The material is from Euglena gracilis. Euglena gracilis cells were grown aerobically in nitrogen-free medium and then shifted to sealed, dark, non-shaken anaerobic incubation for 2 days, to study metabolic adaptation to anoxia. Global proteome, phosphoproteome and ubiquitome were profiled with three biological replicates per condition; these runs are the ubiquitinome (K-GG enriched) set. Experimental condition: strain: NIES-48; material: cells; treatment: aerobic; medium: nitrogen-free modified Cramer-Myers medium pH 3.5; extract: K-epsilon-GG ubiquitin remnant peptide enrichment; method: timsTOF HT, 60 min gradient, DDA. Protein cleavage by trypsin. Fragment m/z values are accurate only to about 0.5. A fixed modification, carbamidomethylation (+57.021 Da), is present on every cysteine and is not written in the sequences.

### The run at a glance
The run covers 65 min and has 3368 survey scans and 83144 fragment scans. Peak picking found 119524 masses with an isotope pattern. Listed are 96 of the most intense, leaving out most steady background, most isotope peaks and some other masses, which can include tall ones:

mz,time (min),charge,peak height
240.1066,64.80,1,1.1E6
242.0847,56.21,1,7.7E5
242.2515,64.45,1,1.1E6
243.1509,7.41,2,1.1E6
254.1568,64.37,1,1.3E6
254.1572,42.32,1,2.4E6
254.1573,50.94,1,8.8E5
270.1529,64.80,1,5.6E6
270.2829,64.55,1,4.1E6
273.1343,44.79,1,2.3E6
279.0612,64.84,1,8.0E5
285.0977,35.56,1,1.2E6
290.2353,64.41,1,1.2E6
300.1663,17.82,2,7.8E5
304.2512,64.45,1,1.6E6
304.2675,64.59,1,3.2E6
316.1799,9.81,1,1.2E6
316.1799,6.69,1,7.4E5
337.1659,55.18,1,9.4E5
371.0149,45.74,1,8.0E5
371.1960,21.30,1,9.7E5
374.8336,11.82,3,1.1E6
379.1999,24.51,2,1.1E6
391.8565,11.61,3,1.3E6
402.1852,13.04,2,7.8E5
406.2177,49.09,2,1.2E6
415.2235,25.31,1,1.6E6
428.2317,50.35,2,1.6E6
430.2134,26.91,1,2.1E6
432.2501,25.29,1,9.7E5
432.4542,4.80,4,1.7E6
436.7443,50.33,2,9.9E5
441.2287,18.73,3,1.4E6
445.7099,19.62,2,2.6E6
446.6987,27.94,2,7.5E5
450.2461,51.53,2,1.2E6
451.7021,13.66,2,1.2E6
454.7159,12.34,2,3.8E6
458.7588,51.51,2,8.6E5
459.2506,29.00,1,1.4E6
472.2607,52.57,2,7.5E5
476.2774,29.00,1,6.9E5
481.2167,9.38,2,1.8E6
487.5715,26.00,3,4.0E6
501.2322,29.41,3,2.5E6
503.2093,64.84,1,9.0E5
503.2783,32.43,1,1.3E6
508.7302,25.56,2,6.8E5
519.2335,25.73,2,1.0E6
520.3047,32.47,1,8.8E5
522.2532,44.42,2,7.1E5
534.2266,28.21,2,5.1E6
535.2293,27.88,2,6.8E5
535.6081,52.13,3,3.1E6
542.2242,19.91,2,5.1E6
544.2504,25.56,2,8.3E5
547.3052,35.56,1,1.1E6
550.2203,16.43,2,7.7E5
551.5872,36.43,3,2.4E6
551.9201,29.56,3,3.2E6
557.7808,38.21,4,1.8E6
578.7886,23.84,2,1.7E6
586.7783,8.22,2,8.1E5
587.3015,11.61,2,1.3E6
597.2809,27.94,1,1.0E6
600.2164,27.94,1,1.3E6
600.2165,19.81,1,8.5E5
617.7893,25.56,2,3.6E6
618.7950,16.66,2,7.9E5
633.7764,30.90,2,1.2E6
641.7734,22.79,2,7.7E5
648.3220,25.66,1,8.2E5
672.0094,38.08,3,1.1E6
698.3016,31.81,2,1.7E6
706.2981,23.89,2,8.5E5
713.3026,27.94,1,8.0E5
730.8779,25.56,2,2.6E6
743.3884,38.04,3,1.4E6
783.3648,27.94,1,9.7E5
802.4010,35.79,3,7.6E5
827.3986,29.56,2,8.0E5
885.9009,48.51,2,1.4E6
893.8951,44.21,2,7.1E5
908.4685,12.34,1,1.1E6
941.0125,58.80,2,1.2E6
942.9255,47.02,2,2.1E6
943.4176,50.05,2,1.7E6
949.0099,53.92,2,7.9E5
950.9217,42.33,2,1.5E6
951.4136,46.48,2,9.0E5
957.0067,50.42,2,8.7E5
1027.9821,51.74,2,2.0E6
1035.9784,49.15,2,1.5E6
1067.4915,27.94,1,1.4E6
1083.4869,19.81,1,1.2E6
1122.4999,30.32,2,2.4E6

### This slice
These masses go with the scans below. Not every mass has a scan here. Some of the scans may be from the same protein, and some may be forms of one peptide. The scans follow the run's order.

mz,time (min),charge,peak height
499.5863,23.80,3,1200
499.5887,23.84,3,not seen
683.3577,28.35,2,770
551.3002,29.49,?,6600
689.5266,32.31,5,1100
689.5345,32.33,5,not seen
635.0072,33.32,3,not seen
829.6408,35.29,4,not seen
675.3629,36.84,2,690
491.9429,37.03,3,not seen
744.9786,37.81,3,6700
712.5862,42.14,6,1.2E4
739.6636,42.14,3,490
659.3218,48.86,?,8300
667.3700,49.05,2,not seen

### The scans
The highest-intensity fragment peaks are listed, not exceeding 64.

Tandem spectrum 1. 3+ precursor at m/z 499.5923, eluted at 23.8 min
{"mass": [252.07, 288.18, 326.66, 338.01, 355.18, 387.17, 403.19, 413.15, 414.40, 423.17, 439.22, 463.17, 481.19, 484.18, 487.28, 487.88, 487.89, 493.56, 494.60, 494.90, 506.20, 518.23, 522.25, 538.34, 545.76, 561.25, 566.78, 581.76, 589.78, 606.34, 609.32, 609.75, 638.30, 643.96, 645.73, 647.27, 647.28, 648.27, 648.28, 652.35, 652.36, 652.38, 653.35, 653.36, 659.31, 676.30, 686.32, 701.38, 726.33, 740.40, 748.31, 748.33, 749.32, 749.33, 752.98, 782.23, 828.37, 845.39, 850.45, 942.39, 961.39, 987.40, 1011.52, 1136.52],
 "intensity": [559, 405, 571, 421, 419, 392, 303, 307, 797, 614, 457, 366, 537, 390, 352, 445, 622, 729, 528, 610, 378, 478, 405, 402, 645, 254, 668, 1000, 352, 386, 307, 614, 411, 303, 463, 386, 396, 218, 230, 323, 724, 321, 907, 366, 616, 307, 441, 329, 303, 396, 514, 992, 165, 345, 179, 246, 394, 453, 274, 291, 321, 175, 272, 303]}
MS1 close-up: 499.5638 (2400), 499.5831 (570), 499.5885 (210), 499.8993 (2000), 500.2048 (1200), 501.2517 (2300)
Sequence: GRPILDPTEDDIR 0.99
Fragment matches: 288.18: y2, 326.66: b6^2, 403.19: y3, 423.17: y7^2, 493.56: prec-H2O^3, 518.23: y4, 647.28: y5, 648.27: y5 isotope, 652.36: b6, 748.33: y6, 845.39: y7, 850.45: b8, 942.39: y8-H2O

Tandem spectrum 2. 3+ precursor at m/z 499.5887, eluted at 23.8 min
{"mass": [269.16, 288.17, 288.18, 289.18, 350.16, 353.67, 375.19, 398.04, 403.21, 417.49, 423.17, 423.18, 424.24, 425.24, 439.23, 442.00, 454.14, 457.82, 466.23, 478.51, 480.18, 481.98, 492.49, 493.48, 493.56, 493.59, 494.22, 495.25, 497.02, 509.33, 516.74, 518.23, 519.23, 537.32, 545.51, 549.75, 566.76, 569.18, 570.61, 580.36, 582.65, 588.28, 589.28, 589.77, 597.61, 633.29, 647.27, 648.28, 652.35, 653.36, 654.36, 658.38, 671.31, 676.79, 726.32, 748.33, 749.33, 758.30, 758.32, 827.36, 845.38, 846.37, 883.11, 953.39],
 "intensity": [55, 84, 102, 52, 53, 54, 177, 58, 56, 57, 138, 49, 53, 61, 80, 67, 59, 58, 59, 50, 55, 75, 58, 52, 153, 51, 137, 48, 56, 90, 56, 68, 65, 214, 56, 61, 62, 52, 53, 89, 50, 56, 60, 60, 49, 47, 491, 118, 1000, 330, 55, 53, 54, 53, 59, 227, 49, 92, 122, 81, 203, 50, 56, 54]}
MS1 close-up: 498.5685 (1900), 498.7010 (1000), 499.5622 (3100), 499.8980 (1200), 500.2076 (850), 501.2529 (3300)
Same precursor as scan 1 and at about the same time. Shared peaks include that scan's b6, y2, y3, y4, y5, y6, y7 and y7^2.
Sequence: GRPILDPTEDDIR 0.99
Fragment matches: 288.18: y2, 403.21: y3, 423.17: y7^2, 493.56: prec-H2O^3, 509.33: a5, 518.23: y4, 537.32: b5 or y9^2, 647.27: y5, 648.28: y5 isotope, 652.35: b6, 653.36: b6 isotope, 748.33: y6, 827.36: y7-H2O, 845.38: y7, 846.37: y7 isotope

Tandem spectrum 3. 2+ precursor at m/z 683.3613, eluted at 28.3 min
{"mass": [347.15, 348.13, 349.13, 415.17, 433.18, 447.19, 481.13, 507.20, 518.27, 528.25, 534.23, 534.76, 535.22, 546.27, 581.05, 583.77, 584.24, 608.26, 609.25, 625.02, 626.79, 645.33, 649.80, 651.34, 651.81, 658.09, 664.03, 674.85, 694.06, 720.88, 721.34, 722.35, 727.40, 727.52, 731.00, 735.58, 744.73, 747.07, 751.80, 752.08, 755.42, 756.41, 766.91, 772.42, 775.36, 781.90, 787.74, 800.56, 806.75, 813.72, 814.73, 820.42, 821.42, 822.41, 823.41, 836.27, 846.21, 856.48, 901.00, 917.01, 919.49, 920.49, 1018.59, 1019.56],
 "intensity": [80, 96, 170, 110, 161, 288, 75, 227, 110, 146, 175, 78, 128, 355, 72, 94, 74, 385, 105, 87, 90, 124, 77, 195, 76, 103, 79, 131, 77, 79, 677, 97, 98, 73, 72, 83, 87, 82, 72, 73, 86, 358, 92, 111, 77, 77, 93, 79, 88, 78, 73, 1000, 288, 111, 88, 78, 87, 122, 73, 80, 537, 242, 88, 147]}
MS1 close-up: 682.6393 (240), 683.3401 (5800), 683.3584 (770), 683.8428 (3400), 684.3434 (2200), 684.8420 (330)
Sequence: LSM[+15.9949]VVVLTAM[+15.9949]NR 0.99
Fragment matches: 348.13: b3, 447.19: b4, 507.20: y4, 518.27: a5, 528.25: b5-H2O, 546.27: b5, 608.26: y5, 609.25: y5 isotope, 626.79: y11^2, 645.33: b6, 721.34: y6, 722.35: y6 isotope, 820.42: y7, 821.42: y7 isotope, 919.49: y8, 920.49: y8 isotope, 1018.59: y9

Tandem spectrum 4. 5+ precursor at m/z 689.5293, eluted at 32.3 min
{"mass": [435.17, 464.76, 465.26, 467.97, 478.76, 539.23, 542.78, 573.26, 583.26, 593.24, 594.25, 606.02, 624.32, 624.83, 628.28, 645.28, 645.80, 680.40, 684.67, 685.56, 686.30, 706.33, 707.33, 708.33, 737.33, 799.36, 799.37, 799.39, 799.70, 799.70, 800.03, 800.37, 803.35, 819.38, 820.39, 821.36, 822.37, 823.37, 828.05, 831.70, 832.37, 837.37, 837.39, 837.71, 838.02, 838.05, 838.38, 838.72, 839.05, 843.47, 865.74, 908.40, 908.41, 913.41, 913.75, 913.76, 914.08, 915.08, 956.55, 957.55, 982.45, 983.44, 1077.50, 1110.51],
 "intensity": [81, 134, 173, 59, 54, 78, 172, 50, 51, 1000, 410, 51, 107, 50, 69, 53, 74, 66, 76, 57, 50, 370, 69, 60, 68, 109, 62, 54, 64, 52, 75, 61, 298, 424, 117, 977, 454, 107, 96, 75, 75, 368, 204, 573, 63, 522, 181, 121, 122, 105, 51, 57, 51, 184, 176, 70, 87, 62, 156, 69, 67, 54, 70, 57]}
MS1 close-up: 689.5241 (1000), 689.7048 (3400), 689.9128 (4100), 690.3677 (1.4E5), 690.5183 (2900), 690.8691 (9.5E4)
Sequence: KSEVEYYAMLSKTSVHHYAGNNIDLGTACGK 0.90
Fragment matches: 435.17: y4, 573.26: b5, 593.24: y6, 594.25: y6 isotope, 706.33: y7, 707.33: y7 isotope, 803.35: y8-H2O, 821.36: y8, 822.37: y8 isotope, 837.71: b22^3, 914.08: y17^2

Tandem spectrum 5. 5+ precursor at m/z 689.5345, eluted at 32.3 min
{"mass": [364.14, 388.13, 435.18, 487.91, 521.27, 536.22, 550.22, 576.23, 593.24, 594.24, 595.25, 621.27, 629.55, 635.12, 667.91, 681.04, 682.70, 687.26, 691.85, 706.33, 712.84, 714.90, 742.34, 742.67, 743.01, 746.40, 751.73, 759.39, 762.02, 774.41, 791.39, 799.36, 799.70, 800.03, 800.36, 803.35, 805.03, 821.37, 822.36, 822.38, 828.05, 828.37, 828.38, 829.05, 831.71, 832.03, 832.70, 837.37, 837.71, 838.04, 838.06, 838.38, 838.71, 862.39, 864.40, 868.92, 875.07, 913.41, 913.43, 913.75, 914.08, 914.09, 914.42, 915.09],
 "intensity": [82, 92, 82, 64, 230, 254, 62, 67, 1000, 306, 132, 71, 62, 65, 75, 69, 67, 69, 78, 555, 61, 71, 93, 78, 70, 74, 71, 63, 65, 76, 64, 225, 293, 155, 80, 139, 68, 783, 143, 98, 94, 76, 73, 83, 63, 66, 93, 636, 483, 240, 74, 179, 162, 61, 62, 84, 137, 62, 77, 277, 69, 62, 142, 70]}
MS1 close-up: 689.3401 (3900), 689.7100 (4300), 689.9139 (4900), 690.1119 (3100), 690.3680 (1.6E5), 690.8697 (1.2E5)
Same precursor as scan 4 and at about the same time. Recurring here: scan 4's b22^3, y4, y6, y7, y8 and y17^2.
Sequence: KSEVEYYAMLSKTSVHHYAGNNIDLGTACGK 0.90
Fragment matches: 364.14: y3, 435.18: y4, 536.22: y5, 593.24: y6, 594.24: y6 isotope, 706.33: y7, 799.70: b21^3, 803.35: y8-H2O, 821.37: y8, 822.36: y8 isotope, 837.37: b22^3, 864.40: y16^2, 914.42: y17^2

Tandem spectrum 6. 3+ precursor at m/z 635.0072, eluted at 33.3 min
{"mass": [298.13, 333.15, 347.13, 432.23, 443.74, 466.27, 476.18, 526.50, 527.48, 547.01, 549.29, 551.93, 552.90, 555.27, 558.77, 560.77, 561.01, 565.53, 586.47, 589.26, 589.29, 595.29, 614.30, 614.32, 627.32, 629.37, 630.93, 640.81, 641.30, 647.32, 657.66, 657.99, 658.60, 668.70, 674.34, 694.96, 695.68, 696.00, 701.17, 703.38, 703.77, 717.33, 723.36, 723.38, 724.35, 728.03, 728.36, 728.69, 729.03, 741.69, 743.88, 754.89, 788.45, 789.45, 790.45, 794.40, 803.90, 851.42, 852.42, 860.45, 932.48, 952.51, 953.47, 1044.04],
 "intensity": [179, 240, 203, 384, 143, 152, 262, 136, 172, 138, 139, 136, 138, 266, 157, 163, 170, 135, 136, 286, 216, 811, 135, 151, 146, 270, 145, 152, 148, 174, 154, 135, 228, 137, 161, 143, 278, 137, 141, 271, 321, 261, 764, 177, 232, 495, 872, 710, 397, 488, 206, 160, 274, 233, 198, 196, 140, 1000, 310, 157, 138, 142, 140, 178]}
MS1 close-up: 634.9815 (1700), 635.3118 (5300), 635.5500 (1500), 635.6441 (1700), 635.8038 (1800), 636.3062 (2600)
Sequence: AILKFSQYTGAQYVASR 0.99
Fragment matches: 298.13: b3 or y5^2, 333.15: y3, 432.23: y4, 555.27: b10^2 or b5-H2O, 558.77: y10^2, 595.29: y5, 723.36: y6, 788.45: b7, 794.40: y7, 803.90: y14^2, 851.42: y8, 852.42: y8 isotope, 952.51: y9

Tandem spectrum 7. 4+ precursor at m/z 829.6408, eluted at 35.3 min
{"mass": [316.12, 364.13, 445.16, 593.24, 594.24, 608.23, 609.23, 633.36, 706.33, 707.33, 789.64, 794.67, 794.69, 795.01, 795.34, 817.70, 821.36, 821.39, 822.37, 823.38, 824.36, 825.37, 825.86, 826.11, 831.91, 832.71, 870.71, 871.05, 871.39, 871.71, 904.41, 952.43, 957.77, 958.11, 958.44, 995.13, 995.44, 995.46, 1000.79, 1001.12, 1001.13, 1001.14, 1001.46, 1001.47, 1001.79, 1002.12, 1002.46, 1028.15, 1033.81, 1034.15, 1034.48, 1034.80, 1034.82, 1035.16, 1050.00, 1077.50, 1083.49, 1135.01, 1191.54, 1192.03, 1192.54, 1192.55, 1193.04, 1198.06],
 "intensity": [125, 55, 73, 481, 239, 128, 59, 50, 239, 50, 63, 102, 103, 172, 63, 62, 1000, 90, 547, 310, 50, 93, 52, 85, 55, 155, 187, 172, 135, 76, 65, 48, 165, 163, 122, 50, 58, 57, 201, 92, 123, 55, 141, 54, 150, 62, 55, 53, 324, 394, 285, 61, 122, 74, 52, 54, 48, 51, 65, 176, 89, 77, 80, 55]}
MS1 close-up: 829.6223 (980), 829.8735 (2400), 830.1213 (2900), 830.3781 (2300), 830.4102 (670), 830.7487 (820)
Against scan 4, the neutral mass is about 128.08 Da lighter. Shared peaks include scan 4's y6, y7 and y8. Moved by the same mass: that scan's b5 to 445.16 (b4 here).
Sequence: SEVEYYAMLSKTSVHHYAGNNIDLGTACGK 0.99
Fragment matches: 316.12: b3, 364.13: y3, 445.16: b4, 593.24: y6, 594.24: y6 isotope, 608.23: b5, 609.23: b5 isotope, 706.33: y7, 707.33: y7 isotope, 794.67: b21^3 or b14^2, 821.36: y8, 832.71: b22^3, 871.05: b23^3, 957.77: y18^2 or y26^3, 1000.79: y27^3, 1034.15: y28^3, 1077.50: b19^2, 1192.03: b21^2

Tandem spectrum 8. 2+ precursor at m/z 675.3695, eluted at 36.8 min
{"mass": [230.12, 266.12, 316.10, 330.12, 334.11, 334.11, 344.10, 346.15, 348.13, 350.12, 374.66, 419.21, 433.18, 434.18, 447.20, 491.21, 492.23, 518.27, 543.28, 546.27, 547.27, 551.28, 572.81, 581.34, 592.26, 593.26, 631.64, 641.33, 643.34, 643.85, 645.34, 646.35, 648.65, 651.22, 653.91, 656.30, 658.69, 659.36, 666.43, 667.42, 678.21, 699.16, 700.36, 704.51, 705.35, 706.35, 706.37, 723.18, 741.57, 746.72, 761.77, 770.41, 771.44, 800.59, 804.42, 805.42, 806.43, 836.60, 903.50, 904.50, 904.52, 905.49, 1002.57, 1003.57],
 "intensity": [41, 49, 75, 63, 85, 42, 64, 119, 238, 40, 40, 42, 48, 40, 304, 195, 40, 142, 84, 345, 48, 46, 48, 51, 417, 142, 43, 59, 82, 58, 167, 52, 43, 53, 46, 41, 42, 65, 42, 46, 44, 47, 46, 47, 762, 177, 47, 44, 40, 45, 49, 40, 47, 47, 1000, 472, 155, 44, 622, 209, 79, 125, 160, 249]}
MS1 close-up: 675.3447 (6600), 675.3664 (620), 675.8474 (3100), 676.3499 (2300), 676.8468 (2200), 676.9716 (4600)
Relative to scan 3, the neutral mass is about 15.98 Da lighter. Shared peaks include scan 3's b3, b4, b5 and b6. Moved by the same mass: scan 3's y4 to 491.21, y5 to 592.26, y6 to 705.35, y7 to 804.42, y8 to 903.50.
Sequence: LSM[+15.9949]VVVLTAMNR 0.99
Fragment matches: 330.12: b3-H2O, 348.13: b3, 419.21: a4, 447.20: b4, 491.21: y4, 492.23: y4 isotope, 518.27: a5, 546.27: b5, 547.27: b5 isotope, 592.26: y5, 593.26: y5 isotope, 645.34: b6, 646.35: b6 isotope, 705.35: y6, 706.35: y6 isotope, 804.42: y7, 805.42: y7 isotope, 903.50: y8, 904.50: y8 isotope, 1002.57: y9

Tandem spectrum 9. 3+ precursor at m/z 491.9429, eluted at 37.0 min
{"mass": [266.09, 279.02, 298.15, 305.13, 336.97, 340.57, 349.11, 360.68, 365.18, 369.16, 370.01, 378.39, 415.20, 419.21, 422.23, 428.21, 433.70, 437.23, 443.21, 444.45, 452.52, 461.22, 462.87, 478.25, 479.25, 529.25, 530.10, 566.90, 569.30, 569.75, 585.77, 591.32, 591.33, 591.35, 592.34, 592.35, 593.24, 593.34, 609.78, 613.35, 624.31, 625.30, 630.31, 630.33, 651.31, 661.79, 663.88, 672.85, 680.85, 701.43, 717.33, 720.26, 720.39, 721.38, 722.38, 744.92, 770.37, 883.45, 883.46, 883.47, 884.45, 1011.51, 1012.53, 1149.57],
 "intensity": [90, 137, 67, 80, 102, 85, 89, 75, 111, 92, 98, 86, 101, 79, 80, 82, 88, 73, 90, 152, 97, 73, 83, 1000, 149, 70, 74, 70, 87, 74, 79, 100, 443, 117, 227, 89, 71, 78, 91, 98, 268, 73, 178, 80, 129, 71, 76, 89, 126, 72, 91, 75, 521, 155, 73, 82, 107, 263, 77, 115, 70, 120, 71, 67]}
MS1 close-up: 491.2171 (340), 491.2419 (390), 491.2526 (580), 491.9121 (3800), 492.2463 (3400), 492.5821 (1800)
Sequence: LLVHQEYLGVFR 0.99
Fragment matches: 298.15: a3, 305.13: y2-NH3, 360.68: b6^2, 461.22: y4-NH3, 478.25: y4, 479.25: y4 isotope, 591.32: y5 or b5, 624.31: y10^2, 680.85: y11^2, 720.39: b6, 721.38: b6 isotope, 883.45: y7 or b7, 1011.51: y8, 1012.53: y8 isotope

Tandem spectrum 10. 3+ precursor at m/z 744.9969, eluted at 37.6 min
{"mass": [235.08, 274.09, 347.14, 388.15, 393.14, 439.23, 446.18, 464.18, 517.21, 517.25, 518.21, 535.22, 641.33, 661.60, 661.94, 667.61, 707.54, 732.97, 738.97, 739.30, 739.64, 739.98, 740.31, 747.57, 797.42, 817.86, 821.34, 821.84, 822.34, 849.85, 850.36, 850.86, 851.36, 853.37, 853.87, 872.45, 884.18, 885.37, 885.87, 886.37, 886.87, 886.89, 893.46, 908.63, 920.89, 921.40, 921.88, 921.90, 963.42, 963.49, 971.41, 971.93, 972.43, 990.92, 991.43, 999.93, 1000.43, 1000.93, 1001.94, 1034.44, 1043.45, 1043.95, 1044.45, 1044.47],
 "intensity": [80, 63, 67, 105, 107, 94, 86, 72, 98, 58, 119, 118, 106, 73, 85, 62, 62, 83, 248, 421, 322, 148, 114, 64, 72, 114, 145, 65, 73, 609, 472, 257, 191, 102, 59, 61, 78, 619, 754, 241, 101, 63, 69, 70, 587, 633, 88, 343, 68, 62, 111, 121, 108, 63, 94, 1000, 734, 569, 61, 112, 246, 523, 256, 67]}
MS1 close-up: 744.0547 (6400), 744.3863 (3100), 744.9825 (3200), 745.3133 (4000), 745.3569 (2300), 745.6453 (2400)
Sequence: FSGTAAGYYDNRYWTM[+15.9949]WK 0.98
Fragment matches: 235.08: b2, 274.09: b3-H2O, 393.14: b4, 446.18: b5-H2O, 464.18: b5, 517.21: b10^2 or b6-H2O, 535.22: b6, 739.30: prec-H2O^3, 817.86: b14-H2O^2, 821.34: y11^2, 849.85: y12^2, 885.87: y13^2, 921.40: y14^2, 971.93: y15^2, 990.92: y16-H2O^2, 999.93: y16^2, 1043.45: y17^2

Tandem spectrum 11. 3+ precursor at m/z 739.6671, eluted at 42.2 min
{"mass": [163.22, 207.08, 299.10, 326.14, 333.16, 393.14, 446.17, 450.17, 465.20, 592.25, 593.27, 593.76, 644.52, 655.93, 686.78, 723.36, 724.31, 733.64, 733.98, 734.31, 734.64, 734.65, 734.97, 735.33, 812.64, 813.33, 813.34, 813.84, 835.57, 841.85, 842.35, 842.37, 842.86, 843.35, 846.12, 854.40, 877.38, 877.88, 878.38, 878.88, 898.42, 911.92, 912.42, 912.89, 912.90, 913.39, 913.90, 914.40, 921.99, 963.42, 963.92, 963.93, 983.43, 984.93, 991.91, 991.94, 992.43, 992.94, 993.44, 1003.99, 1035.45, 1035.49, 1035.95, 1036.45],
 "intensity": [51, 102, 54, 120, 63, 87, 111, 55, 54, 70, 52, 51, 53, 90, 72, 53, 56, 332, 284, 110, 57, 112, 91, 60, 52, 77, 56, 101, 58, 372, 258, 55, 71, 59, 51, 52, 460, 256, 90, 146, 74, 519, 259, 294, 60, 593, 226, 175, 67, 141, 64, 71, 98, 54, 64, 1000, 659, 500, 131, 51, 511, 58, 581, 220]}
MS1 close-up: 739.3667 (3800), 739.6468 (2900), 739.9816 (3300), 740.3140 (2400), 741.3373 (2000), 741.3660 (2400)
Compared with scan 10, the neutral mass is about 15.99 Da lighter. Recurring here: that scan's b4. Moved by the same mass, divided by the ion's charge: scan 10's y11^2 to 813.84, y12^2 to 841.85, y14^2 to 913.39, y16^2 to 991.94, y17^2 to 1035.45.
Sequence: FSGTAAGYYDNRYWTMWK 0.99
Fragment matches: 207.08: a2, 333.16: y2, 393.14: b4, 446.17: b5-H2O or y3-H2O, 592.25: b7, 734.31: y5-NH3 or b13^2, 813.84: y11^2, 841.85: y12^2, 877.38: y13^2 or b15^2, 913.39: y14^2, 963.42: y15^2, 983.43: y16-NH3^2 or y16-H2O^2, 991.94: y16^2, 1035.45: y17^2

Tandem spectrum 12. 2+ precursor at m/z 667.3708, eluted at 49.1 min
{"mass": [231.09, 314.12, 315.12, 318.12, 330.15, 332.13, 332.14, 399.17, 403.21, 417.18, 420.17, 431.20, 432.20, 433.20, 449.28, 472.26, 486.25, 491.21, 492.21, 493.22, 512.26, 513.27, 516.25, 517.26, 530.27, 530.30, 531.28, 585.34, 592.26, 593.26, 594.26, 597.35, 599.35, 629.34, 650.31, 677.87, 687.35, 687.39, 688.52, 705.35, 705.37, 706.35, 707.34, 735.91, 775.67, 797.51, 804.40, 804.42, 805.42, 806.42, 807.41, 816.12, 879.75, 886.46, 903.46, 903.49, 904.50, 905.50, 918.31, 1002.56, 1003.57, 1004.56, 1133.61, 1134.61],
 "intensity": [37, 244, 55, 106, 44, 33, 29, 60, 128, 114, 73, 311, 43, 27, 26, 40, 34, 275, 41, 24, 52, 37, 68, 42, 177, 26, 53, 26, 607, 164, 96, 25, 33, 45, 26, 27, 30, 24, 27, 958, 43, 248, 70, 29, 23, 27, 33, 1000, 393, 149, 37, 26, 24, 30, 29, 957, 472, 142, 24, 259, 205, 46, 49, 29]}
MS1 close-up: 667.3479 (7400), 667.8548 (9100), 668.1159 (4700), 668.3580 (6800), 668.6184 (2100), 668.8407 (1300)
Against scan 8, this peptide measures about 16.00 Da lighter. Shared peaks include scan 8's y4, y5, y6, y7, y8 and y9. Moved by the same mass: scan 8's b3 to 332.13, b4 to 431.20, b5 to 530.27, b6 to 629.34.
Sequence: LSMVVVLTAMNR 0.99
Fragment matches: 314.12: b3-H2O, 332.13: b3, 420.17: y3, 431.20: b4, 432.20: b4 isotope, 491.21: y4, 492.21: y4 isotope, 512.26: b5-H2O, 530.27: b5, 592.26: y5, 593.26: y5 isotope, 629.34: b6, 687.35: y6-H2O, 705.35: y6, 804.42: y7, 805.42: y7 isotope, 903.49: y8, 904.50: y8 isotope, 1002.56: y9, 1003.57: y9 isotope, 1133.61: y10, 1134.61: y10 isotope

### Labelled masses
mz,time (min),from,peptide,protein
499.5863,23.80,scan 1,GRPILDPTEDDIR,Small ribosomal subunit protein uS2 (A0A7L5NSZ5)
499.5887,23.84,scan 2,GRPILDPTEDDIR,Small ribosomal subunit protein uS2 (A0A7L5NSZ5)
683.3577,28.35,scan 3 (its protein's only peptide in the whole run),LSM[+15.9949]VVVLTAM[+15.9949]NR,crtP2 (rests on one peptide)
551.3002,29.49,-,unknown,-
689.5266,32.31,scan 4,KSEVEYYAMLSKTSVHHYAGNNIDLGTACGK,60S large subunit ribosomal protein eL30 (A0A7L5NT21)
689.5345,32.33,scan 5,KSEVEYYAMLSKTSVHHYAGNNIDLGTACGK,60S large subunit ribosomal protein eL30 (A0A7L5NT21)
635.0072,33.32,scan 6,AILKFSQYTGAQYVASR,Small ribosomal subunit protein uS2 (A0A7L5NSZ5)
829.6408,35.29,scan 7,SEVEYYAMLSKTSVHHYAGNNIDLGTACGK,60S large subunit ribosomal protein eL30 (A0A7L5NT21)
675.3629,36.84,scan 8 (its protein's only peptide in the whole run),LSM[+15.9949]VVVLTAMNR,crtP2 (rests on one peptide)
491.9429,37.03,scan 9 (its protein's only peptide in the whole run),LLVHQEYLGVFR,Paraflagellar rod protein PR40 (O81156) (rests on one peptide)
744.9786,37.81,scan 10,FSGTAAGYYDNRYWTM[+15.9949]WK,RBCS
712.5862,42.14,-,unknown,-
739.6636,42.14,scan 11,FSGTAAGYYDNRYWTMWK,RBCS
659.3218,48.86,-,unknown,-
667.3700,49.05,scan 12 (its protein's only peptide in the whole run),LSMVVVLTAMNR,crtP2 (rests on one peptide)

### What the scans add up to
- Scans 1, 2 and 6: 2 peptides of Small ribosomal subunit protein uS2 (A0A7L5NSZ5, Euglena gracilis). These scans cover residues 4-16 and 86-102 of its 261 residues.
- Scans 4, 5 and 7: 2 peptides of 60S large subunit ribosomal protein eL30 (A0A7L5NT21, Euglena gracilis). These scans cover residues 56-86 of its 109 residues.